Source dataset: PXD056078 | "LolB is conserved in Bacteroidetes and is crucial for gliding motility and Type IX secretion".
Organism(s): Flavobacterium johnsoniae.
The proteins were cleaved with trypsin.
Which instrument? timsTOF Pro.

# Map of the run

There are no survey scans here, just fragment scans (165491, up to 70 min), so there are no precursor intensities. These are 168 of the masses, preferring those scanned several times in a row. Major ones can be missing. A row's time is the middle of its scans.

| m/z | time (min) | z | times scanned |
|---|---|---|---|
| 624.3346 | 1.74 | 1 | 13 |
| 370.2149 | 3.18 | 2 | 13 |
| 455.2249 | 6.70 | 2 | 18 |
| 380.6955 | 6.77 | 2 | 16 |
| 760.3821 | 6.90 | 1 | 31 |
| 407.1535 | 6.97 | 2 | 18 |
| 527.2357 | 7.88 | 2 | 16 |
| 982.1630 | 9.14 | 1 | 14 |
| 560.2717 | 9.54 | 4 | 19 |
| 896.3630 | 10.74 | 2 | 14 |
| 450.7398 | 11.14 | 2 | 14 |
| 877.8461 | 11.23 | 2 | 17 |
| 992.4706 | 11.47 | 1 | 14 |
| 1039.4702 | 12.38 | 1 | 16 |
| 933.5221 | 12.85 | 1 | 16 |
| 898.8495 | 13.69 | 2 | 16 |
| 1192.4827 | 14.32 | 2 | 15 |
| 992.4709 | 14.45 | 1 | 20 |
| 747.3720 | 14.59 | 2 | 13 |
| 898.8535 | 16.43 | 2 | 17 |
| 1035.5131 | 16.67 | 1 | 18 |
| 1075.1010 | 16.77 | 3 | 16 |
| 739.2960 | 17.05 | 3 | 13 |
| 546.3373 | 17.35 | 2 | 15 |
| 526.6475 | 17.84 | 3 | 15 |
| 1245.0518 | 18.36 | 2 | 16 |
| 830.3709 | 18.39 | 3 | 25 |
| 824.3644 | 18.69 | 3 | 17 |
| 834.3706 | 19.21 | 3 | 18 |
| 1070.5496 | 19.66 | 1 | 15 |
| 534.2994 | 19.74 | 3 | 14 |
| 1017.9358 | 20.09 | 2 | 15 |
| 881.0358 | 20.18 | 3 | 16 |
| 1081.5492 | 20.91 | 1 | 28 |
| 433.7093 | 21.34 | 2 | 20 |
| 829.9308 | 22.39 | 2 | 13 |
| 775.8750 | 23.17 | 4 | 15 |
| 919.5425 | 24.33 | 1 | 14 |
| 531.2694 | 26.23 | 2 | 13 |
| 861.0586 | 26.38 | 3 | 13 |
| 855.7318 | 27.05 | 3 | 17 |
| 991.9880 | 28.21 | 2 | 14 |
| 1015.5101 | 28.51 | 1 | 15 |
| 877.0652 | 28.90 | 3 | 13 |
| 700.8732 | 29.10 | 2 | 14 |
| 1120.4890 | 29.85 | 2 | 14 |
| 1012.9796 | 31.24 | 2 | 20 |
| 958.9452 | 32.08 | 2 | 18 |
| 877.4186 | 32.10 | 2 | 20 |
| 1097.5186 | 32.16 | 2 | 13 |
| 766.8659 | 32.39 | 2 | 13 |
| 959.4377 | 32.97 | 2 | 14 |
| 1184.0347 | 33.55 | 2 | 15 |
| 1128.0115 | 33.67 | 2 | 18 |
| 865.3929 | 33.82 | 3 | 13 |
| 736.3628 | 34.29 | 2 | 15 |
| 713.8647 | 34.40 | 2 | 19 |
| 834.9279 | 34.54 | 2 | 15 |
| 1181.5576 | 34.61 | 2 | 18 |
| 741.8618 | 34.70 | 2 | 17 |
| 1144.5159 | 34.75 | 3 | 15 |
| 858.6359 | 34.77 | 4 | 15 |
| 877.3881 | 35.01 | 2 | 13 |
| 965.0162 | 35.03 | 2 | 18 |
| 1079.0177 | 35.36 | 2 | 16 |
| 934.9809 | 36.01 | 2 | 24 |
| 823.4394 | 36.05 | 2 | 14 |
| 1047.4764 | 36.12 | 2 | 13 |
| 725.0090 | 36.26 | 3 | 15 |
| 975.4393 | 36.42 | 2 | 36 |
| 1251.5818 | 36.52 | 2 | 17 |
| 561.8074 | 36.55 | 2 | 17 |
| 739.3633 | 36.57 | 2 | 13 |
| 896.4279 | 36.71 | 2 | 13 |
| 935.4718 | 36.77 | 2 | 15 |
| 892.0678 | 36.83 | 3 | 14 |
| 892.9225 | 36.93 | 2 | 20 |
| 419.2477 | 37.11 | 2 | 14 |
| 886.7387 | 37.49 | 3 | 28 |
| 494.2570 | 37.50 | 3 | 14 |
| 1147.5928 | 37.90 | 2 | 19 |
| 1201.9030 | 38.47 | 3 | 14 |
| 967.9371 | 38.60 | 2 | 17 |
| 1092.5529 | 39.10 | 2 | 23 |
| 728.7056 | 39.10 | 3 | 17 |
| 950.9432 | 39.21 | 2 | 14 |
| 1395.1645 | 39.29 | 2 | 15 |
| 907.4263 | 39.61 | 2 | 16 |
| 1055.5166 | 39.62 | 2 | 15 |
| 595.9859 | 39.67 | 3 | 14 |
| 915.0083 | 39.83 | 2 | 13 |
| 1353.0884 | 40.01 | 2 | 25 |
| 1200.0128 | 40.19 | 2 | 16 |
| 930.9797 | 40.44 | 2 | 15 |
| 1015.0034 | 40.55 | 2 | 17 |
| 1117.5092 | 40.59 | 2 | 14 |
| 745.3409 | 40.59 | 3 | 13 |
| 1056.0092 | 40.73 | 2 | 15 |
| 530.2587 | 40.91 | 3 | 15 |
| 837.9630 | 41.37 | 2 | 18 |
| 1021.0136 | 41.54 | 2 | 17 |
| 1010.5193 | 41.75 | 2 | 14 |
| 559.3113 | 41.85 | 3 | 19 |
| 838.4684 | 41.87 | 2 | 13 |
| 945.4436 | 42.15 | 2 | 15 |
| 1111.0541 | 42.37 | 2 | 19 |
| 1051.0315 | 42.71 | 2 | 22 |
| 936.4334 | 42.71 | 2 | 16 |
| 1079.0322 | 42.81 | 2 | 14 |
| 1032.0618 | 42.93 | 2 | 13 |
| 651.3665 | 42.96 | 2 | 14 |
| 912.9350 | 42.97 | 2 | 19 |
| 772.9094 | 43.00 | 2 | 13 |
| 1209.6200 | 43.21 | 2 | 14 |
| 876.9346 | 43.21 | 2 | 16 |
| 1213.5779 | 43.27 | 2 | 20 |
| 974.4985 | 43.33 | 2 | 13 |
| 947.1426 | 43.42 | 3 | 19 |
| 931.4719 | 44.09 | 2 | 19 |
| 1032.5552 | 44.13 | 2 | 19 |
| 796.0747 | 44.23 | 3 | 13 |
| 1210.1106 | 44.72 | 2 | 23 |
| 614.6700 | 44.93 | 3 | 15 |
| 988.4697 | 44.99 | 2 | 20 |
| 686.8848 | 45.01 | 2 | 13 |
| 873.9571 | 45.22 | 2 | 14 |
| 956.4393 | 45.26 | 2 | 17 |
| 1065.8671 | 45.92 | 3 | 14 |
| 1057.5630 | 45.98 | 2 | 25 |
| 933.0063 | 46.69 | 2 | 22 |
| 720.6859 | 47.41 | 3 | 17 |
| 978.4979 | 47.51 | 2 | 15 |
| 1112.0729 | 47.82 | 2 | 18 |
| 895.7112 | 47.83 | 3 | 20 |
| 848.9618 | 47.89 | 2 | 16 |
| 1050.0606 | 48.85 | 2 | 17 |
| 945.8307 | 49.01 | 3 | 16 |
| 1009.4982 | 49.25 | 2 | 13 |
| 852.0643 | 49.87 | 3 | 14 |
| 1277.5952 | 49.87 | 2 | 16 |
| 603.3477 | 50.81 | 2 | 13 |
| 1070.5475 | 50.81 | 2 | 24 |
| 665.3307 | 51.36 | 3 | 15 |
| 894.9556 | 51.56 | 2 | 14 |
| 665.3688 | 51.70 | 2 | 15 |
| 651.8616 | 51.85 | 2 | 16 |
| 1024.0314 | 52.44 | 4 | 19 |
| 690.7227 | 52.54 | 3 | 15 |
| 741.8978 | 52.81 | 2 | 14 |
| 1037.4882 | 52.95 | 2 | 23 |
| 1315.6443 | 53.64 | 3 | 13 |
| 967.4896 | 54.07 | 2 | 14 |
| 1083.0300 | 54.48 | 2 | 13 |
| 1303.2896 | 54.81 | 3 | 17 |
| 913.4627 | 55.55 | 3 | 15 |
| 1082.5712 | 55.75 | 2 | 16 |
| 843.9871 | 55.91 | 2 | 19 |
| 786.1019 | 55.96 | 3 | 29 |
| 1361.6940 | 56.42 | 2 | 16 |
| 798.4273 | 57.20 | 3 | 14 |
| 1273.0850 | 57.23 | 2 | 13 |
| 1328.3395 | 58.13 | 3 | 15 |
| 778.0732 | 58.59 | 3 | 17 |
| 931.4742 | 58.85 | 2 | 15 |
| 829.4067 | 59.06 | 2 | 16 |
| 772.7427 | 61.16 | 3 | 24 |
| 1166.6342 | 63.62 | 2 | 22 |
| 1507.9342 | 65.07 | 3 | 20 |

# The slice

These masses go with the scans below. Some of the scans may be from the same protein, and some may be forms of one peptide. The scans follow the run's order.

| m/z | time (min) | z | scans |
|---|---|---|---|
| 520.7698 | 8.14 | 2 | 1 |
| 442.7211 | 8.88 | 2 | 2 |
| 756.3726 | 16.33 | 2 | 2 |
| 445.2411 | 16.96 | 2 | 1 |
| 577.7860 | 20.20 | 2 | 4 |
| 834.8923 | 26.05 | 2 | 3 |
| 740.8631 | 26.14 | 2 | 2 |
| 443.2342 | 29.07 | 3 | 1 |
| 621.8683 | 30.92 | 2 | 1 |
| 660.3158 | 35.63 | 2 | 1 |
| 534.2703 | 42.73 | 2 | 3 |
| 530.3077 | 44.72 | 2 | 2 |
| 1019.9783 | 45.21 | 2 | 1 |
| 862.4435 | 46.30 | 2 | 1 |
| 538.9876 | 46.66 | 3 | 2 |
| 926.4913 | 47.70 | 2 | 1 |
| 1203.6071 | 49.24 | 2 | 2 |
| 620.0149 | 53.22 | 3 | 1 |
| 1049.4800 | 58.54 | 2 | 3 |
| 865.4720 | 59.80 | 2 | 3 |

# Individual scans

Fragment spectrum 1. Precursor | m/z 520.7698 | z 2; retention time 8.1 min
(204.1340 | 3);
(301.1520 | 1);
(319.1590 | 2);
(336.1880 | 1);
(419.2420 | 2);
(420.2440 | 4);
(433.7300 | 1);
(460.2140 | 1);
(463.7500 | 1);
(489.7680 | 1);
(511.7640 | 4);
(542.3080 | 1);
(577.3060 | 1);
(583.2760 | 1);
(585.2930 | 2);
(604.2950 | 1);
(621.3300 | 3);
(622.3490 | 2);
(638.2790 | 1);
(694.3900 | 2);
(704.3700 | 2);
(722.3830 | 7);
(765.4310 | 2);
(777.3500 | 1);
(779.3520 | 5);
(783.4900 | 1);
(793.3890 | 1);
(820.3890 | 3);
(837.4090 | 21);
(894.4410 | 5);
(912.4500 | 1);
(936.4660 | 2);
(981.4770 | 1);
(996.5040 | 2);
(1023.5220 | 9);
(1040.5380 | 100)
Suggested sequence: RYVTTTDGK
Estimated confidence: firm
Ions assigned:
- 204.1340: y2
- 319.1590: y3
- 419.2420: b3
- 621.3300: b5
- 722.3830: b6
- 837.4090: b7
- 894.4410: b8
- 301.1520: y3-H2O
- 604.2950: y6-H2O
- 704.3700: b6-H2O
- 820.3890: b7-NH3
- 694.3900: a6
- 511.7640: precursor-H2O²⁺
- 1040.5380: precursor

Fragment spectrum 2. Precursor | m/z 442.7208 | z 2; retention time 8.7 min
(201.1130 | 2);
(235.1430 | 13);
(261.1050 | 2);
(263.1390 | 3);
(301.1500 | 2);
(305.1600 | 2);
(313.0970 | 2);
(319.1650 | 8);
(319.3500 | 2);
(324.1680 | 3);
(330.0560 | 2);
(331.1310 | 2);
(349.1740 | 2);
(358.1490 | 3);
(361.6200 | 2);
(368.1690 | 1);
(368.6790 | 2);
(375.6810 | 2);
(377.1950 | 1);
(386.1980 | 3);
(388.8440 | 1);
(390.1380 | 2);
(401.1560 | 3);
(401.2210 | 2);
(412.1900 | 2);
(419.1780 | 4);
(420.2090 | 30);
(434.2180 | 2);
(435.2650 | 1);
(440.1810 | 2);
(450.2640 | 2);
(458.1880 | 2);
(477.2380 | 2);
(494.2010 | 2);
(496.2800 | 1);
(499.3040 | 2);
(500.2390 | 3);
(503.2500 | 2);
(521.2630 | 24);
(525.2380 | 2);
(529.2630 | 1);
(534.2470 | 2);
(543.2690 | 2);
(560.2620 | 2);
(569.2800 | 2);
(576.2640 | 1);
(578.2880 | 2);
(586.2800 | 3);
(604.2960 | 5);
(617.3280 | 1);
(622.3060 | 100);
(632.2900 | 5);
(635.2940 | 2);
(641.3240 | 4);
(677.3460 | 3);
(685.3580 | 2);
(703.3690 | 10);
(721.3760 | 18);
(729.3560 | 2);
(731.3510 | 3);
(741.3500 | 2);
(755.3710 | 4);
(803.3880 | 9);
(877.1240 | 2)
Suggested sequence: YVTTTDGK
Estimated confidence: firm
Ions assigned:
- 319.1650: y3
- 420.2090: y4
- 521.2630: y5
- 622.3060: y6
- 721.3760: y7
- 263.1390: b2
- 301.1500: y3-H2O
- 503.2500: y5-H2O
- 604.2960: y6-H2O
- 703.3690: y7-H2O
- 235.1430: a2
- 419.1780: int. TTTD

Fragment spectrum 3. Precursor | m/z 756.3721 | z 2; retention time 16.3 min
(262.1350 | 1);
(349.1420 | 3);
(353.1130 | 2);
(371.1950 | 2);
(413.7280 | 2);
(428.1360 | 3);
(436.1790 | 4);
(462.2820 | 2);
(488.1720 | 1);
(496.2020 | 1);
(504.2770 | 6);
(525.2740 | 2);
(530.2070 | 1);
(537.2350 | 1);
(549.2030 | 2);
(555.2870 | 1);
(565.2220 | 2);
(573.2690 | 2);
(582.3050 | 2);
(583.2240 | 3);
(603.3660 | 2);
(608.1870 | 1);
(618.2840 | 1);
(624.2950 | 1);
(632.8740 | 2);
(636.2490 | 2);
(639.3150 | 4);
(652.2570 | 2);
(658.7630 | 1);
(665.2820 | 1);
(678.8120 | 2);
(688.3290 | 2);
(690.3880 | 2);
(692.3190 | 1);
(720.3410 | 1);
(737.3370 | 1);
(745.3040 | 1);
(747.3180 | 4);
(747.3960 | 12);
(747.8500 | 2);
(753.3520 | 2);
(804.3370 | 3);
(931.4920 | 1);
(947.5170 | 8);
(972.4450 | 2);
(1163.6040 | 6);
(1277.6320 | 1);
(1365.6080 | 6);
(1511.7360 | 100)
Suggested sequence: FSNSESLGSVKNDK
Estimated confidence: firm
Ions assigned:
- 262.1350: y2
- 504.2770: y4
- 690.3880: y6
- 747.3960: y7
- 947.5170: y9
- 1163.6040: y11
- 582.3050: y11²⁺
- 1277.6320: y12
- 639.3150: y12²⁺
- 436.1790: b4
- 565.2220: b5
- 652.2570: b6
- 1365.6080: b13
- 747.3180: b7-H2O
- 804.3370: b8-H2O
- 747.8500: precursor-NH3²⁺
- 1511.7360: precursor

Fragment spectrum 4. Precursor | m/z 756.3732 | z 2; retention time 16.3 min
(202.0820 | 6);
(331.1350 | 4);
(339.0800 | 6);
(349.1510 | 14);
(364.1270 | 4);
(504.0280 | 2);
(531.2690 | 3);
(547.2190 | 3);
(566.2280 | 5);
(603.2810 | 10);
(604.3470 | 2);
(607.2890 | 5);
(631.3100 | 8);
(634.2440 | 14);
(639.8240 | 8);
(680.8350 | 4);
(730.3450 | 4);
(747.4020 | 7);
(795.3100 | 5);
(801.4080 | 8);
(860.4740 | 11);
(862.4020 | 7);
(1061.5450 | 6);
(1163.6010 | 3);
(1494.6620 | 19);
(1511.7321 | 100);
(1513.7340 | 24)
Suggested sequence: FSNSESLGSVKNDK
Estimated confidence: tentative
Ions assigned:
- 747.4020: y7
- 860.4740: y8
- 1163.6010: y11
- 349.1510: b3
- 331.1350: b3-H2O
- 547.2190: b5-H2O
- 634.2440: b6-H2O
- 1511.7321: precursor

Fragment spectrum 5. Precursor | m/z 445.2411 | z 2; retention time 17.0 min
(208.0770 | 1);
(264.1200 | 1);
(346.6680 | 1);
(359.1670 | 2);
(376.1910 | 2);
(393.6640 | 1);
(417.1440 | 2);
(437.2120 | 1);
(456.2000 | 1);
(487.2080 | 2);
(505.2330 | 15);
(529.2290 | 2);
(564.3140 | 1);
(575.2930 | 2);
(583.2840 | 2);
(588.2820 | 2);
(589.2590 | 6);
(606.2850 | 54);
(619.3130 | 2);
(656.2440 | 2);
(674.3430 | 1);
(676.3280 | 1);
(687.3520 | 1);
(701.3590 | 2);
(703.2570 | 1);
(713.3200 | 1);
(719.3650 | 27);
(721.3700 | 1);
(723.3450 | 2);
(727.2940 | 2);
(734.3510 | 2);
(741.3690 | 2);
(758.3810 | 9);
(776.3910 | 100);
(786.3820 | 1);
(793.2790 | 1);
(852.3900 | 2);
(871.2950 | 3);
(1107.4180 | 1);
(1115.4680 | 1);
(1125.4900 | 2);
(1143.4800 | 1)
Suggested sequence: IGLTENSR
Estimated confidence: firm
Ions assigned:
- 376.1910: y3
- 505.2330: y4
- 606.2850: y5
- 719.3650: y6
- 776.3910: y7
- 359.1670: y3-NH3
- 588.2820: y5-H2O
- 589.2590: y5-NH3
- 701.3590: y6-H2O
- 758.3810: y7-H2O

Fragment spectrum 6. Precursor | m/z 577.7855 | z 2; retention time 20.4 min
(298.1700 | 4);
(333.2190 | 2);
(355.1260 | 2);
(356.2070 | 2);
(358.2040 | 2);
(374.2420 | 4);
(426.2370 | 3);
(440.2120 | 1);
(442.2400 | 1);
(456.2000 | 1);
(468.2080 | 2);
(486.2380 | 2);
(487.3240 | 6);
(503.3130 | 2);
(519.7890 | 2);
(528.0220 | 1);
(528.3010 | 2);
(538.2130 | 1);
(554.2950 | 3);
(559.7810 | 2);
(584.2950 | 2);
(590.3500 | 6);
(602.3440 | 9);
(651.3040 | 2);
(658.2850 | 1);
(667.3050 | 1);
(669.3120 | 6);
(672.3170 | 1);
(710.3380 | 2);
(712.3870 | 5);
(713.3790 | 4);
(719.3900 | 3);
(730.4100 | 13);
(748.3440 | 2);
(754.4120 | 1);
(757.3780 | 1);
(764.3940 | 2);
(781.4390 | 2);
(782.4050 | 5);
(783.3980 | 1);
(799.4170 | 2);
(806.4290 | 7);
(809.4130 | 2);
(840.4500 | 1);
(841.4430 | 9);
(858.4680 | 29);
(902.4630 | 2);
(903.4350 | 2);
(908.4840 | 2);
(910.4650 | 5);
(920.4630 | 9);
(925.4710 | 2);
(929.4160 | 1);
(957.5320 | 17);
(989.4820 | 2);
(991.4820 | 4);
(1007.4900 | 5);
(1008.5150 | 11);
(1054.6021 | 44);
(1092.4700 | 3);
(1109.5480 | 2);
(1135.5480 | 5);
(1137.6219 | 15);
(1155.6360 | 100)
Compared with scan 3, this peptide measures about 357.17 Da lighter. Moved by the same mass: scan 3's y6 to 333.2190 (y3 here), y9 to 590.3500 (y6 here), y11 to 806.4290 (y8 here), y12 to 920.4630 (y9 here).
Suggested sequence: FSNSESLGSVK
Estimated confidence: good
Ions assigned:
- 333.2190: y3
- 503.3130: y5
- 590.3500: y6
- 719.3900: y7
- 806.4290: y8
- 920.4630: y9
- 1007.4900: y10
- 902.4630: y9-H2O
- 903.4350: y9-NH3
- 989.4820: y10-H2O
Likely also present: TPVQQDIQVK, 2+, precursor 578.32. Ions: y4 487.3240, b5 554.2950, y5 602.3440, y6 730.4100, b7 782.4050, y7 858.4680, b8 910.4650, y8 957.5320

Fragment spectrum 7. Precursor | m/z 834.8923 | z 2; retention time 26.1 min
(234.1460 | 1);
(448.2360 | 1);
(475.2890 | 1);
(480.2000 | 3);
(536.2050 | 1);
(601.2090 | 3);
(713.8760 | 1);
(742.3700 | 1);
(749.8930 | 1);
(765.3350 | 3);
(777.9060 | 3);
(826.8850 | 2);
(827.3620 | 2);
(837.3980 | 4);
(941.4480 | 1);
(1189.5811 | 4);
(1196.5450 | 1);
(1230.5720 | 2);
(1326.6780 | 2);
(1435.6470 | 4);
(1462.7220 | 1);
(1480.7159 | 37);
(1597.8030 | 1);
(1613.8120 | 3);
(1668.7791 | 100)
Suggested sequence: GMPGHGVEWNEQISK
Estimated confidence: good
Ions assigned:
- 234.1460: y2
- 475.2890: y4
- 1189.5811: y10
- 1480.7159: y13
- 480.2000: b5
- 765.3350: b8
- 1435.6470: b13
- 1462.7220: y13-H2O
- 1668.7791: precursor

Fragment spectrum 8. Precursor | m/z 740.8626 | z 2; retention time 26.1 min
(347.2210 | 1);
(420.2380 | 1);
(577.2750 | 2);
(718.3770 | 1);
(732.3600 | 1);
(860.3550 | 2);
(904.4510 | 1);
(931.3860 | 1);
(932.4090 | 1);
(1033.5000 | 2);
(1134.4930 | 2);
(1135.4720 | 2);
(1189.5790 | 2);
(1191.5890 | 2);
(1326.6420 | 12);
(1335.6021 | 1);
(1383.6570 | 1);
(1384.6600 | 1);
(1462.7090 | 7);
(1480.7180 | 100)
Suggested sequence: PGHGVEWNEQISK
Estimated confidence: firm
Ions assigned:
- 718.3770: y6
- 904.4510: y7
- 1033.5000: y8
- 1189.5790: y10
- 1326.6420: y11
- 1383.6570: y12
- 577.2750: b6
- 1134.4930: b10
- 860.3550: b8-NH3
- 732.3600: precursor-NH3²⁺
- 1480.7180: precursor
- 1384.6600: y12 isotope

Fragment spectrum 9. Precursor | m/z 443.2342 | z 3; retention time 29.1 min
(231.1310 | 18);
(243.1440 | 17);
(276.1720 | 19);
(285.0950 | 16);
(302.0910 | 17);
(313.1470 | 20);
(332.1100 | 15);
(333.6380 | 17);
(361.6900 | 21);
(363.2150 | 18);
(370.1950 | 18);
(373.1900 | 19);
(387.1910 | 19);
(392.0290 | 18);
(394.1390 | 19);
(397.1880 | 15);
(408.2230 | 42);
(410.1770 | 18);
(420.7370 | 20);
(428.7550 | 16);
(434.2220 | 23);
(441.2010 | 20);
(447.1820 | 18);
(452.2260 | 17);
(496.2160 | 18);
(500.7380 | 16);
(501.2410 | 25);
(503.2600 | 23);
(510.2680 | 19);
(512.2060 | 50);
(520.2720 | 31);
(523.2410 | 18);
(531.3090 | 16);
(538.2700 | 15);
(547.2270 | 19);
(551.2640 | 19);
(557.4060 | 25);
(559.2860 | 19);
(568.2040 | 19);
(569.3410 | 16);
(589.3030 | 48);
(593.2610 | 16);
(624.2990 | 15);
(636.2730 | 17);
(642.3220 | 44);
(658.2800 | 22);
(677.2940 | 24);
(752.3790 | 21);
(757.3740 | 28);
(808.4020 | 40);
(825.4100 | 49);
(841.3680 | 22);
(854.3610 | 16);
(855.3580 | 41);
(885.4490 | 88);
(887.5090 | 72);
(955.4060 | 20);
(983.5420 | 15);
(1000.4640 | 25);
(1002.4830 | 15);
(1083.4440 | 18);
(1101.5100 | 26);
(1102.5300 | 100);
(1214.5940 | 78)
Suggested sequence: IITDDKSFFNK
Estimated confidence: firm
Ions assigned:
- 408.2230: y3
- 642.3220: y5
- 885.4490: y7
- 1000.4640: y8
- 500.7380: y8²⁺
- 1101.5100: y9
- 551.2640: y9²⁺
- 1214.5940: y10
- 243.1440: y2-H2O
- 538.2700: y4-NH3
- 313.1470: y5-NH3²⁺
- 434.2220: y7-H2O²⁺
- 452.2260: b8-NH3²⁺
- 332.1100: int. TDD
- 496.2160: int. SFFN
- 510.2680: int. KSFF

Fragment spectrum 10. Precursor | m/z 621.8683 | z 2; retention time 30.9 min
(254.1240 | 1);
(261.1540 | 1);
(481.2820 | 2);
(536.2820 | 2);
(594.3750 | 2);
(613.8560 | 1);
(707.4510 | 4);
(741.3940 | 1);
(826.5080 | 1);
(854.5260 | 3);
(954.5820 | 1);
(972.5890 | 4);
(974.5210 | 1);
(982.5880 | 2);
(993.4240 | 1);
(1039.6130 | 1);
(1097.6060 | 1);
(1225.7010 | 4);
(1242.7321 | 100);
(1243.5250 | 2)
Suggested sequence: NRPILIFQGGK
Estimated confidence: firm
Ions assigned:
- 261.1540: y3
- 536.2820: y5
- 972.5890: y9
- 481.2820: b4
- 594.3750: b5
- 707.4510: b6
- 854.5260: b7
- 982.5880: b8
- 1039.6130: b9
- 254.1240: b2-NH3
- 1242.7321: precursor

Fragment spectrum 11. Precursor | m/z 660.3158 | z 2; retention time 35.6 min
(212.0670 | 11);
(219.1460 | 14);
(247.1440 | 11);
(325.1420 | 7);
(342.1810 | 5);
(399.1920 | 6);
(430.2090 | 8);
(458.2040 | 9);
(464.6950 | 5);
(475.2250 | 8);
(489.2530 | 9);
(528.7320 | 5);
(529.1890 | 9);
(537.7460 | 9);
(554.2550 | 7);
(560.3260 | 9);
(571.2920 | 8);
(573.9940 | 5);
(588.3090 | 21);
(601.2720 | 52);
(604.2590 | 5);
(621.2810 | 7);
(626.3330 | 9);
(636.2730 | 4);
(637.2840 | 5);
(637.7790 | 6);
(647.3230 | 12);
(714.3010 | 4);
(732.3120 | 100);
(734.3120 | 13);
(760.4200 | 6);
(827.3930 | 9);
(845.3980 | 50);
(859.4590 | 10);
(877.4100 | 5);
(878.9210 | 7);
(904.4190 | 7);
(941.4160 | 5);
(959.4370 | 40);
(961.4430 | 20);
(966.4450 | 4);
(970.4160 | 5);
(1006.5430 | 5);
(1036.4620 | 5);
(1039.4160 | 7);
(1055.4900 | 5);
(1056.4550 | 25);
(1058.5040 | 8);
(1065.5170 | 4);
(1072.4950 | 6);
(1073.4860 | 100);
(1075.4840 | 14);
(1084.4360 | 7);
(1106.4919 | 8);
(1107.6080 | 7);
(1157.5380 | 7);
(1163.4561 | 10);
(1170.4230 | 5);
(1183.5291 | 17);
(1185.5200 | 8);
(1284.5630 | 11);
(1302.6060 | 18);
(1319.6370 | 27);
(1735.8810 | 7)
Suggested sequence: FVNNNEQNLEV
Estimated confidence: tentative
Ions assigned:
- 845.3980: y7
- 959.4370: y8
- 247.1440: b2
- 475.2250: b4
- 1073.4860: b9
- 827.3930: y7-H2O
- 941.4160: y8-H2O
- 458.2040: b4-NH3
- 1055.4900: b9-H2O
- 1056.4550: b9-NH3
- 1185.5200: b10-NH3
- 219.1460: a2

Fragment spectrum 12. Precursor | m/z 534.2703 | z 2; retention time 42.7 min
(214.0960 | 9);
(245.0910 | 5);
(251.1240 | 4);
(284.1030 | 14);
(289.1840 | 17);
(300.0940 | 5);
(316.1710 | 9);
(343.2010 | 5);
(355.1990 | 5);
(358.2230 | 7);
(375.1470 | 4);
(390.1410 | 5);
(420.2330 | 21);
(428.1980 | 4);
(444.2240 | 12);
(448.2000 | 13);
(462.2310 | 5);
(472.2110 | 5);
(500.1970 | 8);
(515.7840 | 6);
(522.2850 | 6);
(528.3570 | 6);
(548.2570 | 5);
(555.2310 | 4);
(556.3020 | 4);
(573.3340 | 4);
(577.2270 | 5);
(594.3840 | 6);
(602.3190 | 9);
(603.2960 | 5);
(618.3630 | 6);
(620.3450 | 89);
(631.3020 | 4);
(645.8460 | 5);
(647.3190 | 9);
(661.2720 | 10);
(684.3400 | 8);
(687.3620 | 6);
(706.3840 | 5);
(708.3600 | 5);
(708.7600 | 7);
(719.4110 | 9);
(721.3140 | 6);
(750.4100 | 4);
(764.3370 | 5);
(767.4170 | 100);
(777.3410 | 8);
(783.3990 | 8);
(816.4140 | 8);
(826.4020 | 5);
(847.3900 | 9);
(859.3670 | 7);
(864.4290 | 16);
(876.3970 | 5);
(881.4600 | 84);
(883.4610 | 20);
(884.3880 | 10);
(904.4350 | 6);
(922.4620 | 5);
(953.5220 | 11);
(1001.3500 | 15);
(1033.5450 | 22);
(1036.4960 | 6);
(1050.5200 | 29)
Suggested sequence: WNFSLMAAK
Estimated confidence: firm
Ions assigned:
- 289.1840: y3
- 420.2330: y4
- 620.3450: y6
- 767.4170: y7
- 881.4600: y8
- 448.2000: b3
- 864.4290: y8-NH3
- 284.1030: b2-NH3
- 316.1710: int. LMA

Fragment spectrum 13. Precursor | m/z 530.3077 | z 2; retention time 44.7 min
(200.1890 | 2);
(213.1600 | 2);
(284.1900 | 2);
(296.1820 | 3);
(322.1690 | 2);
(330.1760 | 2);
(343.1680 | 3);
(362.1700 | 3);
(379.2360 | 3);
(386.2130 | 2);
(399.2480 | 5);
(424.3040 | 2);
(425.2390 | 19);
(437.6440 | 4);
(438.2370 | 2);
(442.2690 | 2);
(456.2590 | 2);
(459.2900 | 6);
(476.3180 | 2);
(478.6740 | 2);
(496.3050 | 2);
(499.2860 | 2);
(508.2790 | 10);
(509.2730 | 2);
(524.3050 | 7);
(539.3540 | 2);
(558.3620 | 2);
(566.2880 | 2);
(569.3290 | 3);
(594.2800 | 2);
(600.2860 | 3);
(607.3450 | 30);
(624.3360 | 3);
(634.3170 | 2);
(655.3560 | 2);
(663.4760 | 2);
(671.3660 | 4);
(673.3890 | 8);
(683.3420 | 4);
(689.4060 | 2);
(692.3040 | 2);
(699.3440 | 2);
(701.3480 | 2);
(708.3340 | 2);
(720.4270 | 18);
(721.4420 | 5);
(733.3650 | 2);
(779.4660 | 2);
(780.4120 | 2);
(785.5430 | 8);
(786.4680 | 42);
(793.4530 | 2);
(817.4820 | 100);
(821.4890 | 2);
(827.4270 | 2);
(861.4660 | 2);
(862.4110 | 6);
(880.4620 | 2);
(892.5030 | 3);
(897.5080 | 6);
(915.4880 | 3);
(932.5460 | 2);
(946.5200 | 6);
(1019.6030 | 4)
Suggested sequence: IEPIVDVFK
Estimated confidence: firm
Ions assigned:
- 508.2790: y4
- 607.3450: y5
- 720.4270: y6
- 817.4820: y7
- 946.5200: y8
- 213.1600: int. IV
- 362.1700: int. DVF
- 425.2390: int. PIVD
- 524.3050: int. PIVDV
Likely also present: FQLDVQIAK, 2+, precursor 531.30. Ions: y4 459.2900, y5 558.3620, y6 673.3890, y7 786.4680, b8 915.4880

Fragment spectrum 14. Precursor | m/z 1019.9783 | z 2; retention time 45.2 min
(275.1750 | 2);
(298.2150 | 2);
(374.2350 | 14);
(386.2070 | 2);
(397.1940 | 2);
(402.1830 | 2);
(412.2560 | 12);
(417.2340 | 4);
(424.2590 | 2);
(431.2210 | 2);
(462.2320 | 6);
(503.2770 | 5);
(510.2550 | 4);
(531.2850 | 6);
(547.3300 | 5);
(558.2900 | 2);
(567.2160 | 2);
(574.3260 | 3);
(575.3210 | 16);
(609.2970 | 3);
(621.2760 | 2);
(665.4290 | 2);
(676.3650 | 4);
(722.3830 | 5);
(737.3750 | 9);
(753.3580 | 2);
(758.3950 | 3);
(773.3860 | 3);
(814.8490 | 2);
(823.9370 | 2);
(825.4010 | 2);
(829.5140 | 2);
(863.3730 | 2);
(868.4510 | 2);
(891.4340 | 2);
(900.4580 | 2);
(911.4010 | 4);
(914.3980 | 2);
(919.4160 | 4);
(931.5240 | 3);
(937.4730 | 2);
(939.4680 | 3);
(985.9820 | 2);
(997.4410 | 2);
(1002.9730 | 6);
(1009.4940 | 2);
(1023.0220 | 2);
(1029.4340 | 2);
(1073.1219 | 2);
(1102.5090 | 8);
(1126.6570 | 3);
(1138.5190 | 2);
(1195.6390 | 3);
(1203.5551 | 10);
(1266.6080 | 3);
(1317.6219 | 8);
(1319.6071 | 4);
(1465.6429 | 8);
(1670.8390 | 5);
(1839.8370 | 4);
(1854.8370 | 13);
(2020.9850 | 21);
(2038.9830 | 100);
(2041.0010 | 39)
Suggested sequence: ALLNYFNTSDYYAEVQK
Estimated confidence: good
Ions assigned:
- 275.1750: y2
- 374.2350: y3
- 503.2770: y4
- 574.3260: y5
- 737.3750: y6
- 900.4580: y7
- 1102.5090: y9
- 1203.5551: y10
- 1317.6219: y11
- 1854.8370: y15
- 298.2150: b3
- 412.2560: b4
- 575.3210: b5
- 722.3830: b6
- 937.4730: b8
- 1465.6429: b12
- 919.4160: y15-NH3²⁺
- 558.2900: b5-NH3
- 2038.9830: precursor

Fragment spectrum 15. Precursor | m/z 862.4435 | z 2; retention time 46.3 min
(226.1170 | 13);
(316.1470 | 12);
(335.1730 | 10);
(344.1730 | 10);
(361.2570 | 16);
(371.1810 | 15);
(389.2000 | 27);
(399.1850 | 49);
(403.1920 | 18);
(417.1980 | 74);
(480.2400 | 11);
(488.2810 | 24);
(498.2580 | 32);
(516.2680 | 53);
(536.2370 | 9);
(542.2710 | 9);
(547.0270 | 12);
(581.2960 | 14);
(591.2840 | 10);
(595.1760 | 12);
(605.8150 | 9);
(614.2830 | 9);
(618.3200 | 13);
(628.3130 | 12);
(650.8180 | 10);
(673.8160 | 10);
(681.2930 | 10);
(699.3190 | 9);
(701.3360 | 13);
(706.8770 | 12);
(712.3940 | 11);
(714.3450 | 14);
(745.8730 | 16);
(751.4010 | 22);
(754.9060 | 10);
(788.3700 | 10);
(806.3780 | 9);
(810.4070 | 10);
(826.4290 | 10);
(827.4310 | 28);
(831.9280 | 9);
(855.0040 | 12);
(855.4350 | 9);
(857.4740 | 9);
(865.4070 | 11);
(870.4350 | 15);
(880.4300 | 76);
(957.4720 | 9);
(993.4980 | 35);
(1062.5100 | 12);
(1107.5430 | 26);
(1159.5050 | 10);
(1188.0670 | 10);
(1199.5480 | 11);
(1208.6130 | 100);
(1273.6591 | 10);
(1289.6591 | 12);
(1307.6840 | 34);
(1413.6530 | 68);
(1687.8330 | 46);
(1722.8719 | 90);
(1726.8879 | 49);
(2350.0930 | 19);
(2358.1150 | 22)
Suggested sequence: ESSIVTNIENFETLK
Estimated confidence: good
Ions assigned:
- 751.4010: y6
- 880.4300: y7
- 1208.6130: y10
- 1307.6840: y11
- 417.1980: b4
- 516.2680: b5
- 1289.6591: y11-H2O
- 399.1850: b4-H2O
- 498.2580: b5-H2O
- 826.4290: b8-H2O
- 389.2000: a4

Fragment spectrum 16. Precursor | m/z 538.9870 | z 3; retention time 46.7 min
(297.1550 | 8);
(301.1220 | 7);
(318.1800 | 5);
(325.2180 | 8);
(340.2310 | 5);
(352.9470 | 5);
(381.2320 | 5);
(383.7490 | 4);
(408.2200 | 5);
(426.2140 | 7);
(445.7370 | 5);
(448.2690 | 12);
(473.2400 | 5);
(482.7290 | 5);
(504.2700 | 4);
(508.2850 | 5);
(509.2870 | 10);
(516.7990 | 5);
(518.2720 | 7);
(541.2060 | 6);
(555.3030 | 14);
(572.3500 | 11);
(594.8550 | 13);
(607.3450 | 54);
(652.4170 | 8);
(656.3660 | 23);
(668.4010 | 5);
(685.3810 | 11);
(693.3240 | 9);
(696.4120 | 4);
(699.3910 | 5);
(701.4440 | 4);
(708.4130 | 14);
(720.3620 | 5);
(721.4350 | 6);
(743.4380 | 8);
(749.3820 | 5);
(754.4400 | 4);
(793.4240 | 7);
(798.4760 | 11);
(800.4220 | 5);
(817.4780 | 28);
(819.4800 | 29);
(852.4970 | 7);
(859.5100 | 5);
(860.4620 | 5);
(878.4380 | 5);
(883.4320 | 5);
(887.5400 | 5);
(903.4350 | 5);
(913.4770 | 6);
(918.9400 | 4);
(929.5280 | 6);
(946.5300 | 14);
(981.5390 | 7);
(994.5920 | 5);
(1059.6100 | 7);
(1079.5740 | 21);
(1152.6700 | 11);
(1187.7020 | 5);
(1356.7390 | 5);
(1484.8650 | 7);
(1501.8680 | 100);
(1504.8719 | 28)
Against scan 13, the neutral mass is about 555.34 Da heavier. Shared peaks include that scan's y4, y5, y7 and y8.
Suggested sequence: ISNIKIEPIVDVFK
Estimated confidence: firm
Ions assigned:
- 508.2850: y4
- 607.3450: y5
- 817.4780: y7
- 946.5300: y8
- 1059.6100: y9
- 1187.7020: y10
- 1501.8680: y13
- 798.4760: b7
- 448.2690: b8²⁺
- 1484.8650: y13-NH3
- 297.1550: b3-H2O

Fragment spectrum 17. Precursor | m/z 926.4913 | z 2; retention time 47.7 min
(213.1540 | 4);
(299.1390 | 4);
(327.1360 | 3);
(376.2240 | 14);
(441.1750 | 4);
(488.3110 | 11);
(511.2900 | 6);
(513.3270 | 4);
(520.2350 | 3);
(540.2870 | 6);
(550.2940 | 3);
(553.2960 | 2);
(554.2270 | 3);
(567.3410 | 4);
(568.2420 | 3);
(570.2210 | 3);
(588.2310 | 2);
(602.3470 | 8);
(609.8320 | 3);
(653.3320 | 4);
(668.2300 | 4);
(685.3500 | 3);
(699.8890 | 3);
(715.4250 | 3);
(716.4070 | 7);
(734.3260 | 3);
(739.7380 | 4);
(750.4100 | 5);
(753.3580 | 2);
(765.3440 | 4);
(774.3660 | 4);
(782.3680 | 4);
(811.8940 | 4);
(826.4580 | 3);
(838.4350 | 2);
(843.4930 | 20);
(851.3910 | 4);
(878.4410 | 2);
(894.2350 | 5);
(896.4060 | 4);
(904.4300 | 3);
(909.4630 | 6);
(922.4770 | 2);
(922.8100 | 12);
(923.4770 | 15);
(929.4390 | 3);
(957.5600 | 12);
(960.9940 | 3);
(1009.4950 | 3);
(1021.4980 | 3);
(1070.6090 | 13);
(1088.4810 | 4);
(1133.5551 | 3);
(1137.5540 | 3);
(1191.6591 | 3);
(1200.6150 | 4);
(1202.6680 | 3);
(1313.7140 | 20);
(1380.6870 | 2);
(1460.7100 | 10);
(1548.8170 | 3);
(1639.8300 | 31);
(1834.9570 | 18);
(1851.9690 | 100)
Suggested sequence: LVYYNENIQLNDILK
Estimated confidence: firm
Ions assigned:
- 488.3110: y4
- 602.3470: y5
- 715.4250: y6
- 843.4930: y7
- 1070.6090: y9
- 1313.7140: y11
- 1639.8300: y13
- 376.2240: b3
- 653.3320: b5
- 782.3680: b6
- 896.4060: b7
- 1009.4950: b8
- 1137.5540: b9
- 826.4580: y7-NH3
- 811.8940: y13-NH3²⁺
- 765.3440: b6-NH3
- 1851.9690: precursor
- 441.1750: int. YYN
- 570.2210: int. YYNE

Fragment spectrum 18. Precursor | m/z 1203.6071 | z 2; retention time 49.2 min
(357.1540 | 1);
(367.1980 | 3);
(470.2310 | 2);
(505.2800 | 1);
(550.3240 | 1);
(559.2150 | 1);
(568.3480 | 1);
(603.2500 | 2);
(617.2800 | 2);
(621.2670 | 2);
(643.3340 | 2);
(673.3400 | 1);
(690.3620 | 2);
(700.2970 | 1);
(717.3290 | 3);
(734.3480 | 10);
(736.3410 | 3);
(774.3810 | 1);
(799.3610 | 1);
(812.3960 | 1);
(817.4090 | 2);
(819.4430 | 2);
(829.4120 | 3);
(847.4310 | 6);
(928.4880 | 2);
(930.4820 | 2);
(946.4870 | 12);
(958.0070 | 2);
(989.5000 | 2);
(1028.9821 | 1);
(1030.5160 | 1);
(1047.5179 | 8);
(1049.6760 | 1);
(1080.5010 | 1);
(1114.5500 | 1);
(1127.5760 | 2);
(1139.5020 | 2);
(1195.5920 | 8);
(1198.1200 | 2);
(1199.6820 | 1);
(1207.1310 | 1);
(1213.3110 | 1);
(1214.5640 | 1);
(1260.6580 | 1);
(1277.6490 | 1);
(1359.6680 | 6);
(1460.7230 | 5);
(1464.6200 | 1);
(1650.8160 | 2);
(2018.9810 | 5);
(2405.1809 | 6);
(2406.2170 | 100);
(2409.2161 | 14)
Suggested sequence: TYNNQIIVTPNFGSVDYLYGK
Estimated confidence: good
Ions assigned:
- 367.1980: y3
- 643.3340: y5
- 1359.6680: y12
- 1460.7230: y13
- 621.2670: b5
- 734.3480: b6
- 847.4310: b7
- 946.4870: b8
- 603.2500: b5-H2O
- 717.3290: b6-NH3
- 829.4120: b7-H2O
- 928.4880: b8-H2O
- 1030.5160: b9-NH3
- 1127.5760: b10-NH3
- 357.1540: int. NNQ

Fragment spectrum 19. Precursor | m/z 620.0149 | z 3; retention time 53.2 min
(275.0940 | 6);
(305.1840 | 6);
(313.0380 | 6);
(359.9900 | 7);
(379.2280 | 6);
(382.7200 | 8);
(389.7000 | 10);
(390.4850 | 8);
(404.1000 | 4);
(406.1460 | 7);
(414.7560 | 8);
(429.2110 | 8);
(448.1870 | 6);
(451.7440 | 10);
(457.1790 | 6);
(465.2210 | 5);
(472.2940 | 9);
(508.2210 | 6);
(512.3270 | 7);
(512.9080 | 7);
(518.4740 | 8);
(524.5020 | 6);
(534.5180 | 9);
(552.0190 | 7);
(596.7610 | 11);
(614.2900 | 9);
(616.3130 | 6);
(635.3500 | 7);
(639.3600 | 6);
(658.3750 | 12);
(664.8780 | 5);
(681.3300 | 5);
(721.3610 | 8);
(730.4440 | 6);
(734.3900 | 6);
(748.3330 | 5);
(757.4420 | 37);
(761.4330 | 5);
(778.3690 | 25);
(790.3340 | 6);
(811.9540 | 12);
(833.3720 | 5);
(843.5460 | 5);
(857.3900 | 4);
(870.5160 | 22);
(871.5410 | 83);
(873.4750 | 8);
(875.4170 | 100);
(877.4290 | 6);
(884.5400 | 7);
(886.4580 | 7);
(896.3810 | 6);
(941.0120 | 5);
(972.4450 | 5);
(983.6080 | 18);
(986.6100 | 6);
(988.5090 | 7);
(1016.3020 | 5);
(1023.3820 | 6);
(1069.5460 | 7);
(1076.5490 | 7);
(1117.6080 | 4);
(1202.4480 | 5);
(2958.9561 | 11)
Suggested sequence: KMLVWVILPPNFDASK
Estimated confidence: firm
Ions assigned:
- 305.1840: y3
- 681.3300: y6
- 778.3690: y7
- 875.4170: y8
- 988.5090: y9
- 472.2940: b4
- 658.3750: b5
- 757.4420: b6
- 379.2280: b6²⁺
- 870.5160: b7
- 983.6080: b8
- 429.2110: y8-H2O²⁺
- 734.3900: y13-H2O²⁺

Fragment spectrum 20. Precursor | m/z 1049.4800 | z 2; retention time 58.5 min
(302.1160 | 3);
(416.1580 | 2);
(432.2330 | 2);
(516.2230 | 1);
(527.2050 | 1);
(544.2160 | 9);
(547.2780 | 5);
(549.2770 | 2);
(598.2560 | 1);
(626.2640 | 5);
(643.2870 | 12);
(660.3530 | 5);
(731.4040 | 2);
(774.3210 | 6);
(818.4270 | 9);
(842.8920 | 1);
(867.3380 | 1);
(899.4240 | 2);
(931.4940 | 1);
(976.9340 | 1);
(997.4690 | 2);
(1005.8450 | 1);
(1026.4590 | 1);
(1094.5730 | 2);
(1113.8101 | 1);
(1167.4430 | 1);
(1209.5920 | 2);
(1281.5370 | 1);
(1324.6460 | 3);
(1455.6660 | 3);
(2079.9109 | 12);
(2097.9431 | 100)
Suggested sequence: DWGGQVMDDYLSAIDDVAK
Estimated confidence: firm
Ions assigned:
- 547.2780: y5
- 660.3530: y6
- 731.4040: y7
- 818.4270: y8
- 931.4940: y9
- 1094.5730: y10
- 1209.5920: y11
- 1324.6460: y12
- 1455.6660: y13
- 302.1160: b2
- 416.1580: b4
- 544.2160: b5
- 643.2870: b6
- 774.3210: b7
- 1167.4430: b10
- 626.2640: b6-NH3
- 516.2230: a5
- 2097.9431: precursor

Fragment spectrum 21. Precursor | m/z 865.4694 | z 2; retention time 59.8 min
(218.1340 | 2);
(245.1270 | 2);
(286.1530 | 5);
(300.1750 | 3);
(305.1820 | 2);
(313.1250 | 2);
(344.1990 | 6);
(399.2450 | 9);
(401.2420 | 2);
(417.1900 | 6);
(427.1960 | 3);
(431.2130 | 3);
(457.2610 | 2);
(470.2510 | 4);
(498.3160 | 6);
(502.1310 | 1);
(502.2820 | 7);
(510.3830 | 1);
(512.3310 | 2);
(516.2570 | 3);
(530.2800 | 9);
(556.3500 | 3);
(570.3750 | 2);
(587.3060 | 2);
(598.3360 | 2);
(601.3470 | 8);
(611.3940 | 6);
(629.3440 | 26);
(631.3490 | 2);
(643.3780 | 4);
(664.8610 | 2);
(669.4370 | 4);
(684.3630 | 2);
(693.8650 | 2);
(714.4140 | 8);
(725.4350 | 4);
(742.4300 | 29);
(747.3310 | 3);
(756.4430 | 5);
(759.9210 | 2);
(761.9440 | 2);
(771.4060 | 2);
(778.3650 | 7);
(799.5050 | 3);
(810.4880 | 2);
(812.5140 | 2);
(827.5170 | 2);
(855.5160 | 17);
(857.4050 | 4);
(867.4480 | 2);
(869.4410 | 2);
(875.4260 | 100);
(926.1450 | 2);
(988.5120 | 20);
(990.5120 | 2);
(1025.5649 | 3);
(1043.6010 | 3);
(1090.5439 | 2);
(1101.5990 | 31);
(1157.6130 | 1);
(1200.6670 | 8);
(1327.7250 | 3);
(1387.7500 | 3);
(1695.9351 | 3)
Compared with scan 19, the neutral mass is about 128.10 Da lighter. The peaks in common include that scan's y3, y7, y8 and y9. Shifted by that mass: scan 19's b4 to 344.1990 (b3 here), b5 to 530.2800 (b4 here), b6 to 629.3440 (b5 here), b7 to 742.4300 (b6 here), b8 to 855.5160 (b7 here).
Suggested sequence: MLVWVILPPNFDASK
Estimated confidence: firm
Ions assigned:
- 305.1820: y3
- 778.3650: y7
- 875.4260: y8
- 988.5120: y9
- 1101.5990: y10
- 1200.6670: y11
- 693.8650: y12²⁺
- 245.1270: b2
- 344.1990: b3
- 530.2800: b4
- 629.3440: b5
- 742.4300: b6
- 855.5160: b7
- 857.4050: y8-H2O
- 502.2820: a4
- 827.5170: a7
- 286.1530: int. VW
Likely also present: TSLVEGVENILNLQAK, 2+, precursor 864.47. Ions: b4 401.2420, b6 587.3060, y7 799.5050, y12 1327.7250

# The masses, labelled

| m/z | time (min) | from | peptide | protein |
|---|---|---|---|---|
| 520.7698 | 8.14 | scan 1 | RYVTTTDGK | Peptidase S9, prolyl oligopeptidase active site domain protein (A5FM97) |
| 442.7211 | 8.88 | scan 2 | YVTTTDGK | Peptidase S9, prolyl oligopeptidase active site domain protein (A5FM97) |
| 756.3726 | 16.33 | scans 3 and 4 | FSNSESLGSVKNDK | Chain length determinant protein (A5FL56) |
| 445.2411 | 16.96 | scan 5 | IGLTENSR | Chain length determinant protein (A5FL56) |
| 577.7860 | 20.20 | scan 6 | FSNSESLGSVK | Chain length determinant protein (A5FL56) |
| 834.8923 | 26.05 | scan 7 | GMPGHGVEWNEQISK | Peptidase S9, prolyl oligopeptidase active site domain protein (A5FM97) |
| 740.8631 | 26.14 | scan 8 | PGHGVEWNEQISK | Peptidase S9, prolyl oligopeptidase active site domain protein (A5FM97) |
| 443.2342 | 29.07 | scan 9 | IITDDKSFFNK | Chain length determinant protein (A5FL56) |
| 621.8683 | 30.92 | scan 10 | NRPILIFQGGK | Peptidase S9, prolyl oligopeptidase active site domain protein (A5FM97) |
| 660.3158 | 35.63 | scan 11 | FVNNNEQNLEV (only a guess) | Chain length determinant protein (A5FL56), if the peptide is right |
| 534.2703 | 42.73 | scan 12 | WNFSLMAAK | Peptidase S9, prolyl oligopeptidase active site domain protein (A5FM97) |
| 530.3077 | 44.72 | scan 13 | IEPIVDVFK | Chain length determinant protein (A5FL56) |
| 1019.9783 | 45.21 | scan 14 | ALLNYFNTSDYYAEVQK | Chain length determinant protein (A5FL56) |
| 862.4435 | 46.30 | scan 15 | ESSIVTNIENFETLK | Chain length determinant protein (A5FL56) |
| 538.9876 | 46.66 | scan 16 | ISNIKIEPIVDVFK | Chain length determinant protein (A5FL56) |
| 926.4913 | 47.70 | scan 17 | LVYYNENIQLNDILK | Chain length determinant protein (A5FL56) |
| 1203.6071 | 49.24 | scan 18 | TYNNQIIVTPNFGSVDYLYGK | Chain length determinant protein (A5FL56) |
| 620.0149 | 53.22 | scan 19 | KMLVWVILPPNFDASK | Peptidase S9, prolyl oligopeptidase active site domain protein (A5FM97) |
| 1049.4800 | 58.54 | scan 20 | DWGGQVMDDYLSAIDDVAK | Peptidase S9, prolyl oligopeptidase active site domain protein (A5FM97) |
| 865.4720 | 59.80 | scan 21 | MLVWVILPPNFDASK | Peptidase S9, prolyl oligopeptidase active site domain protein (A5FM97) |

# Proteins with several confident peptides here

- Scans 1, 2, 7, 8, 10, 12, 19, 20 and 21: 9 peptides of Peptidase S9, prolyl oligopeptidase active site domain protein (Fjoh_0636, A5FM97). These scans cover residues 377-401, 425-433, 444-477 and 567-577 of its 633 residues.
- Scans 3, 5, 6, 9, 13, 14, 15, 16, 17 and 18: 10 peptides of Chain length determinant protein (Fjoh_1029, A5FL56). These scans cover residues 68-88, 96-128, 182-198, 225-253 and 278-292 of its 325 residues. Scans 4 and 11 may belong here too.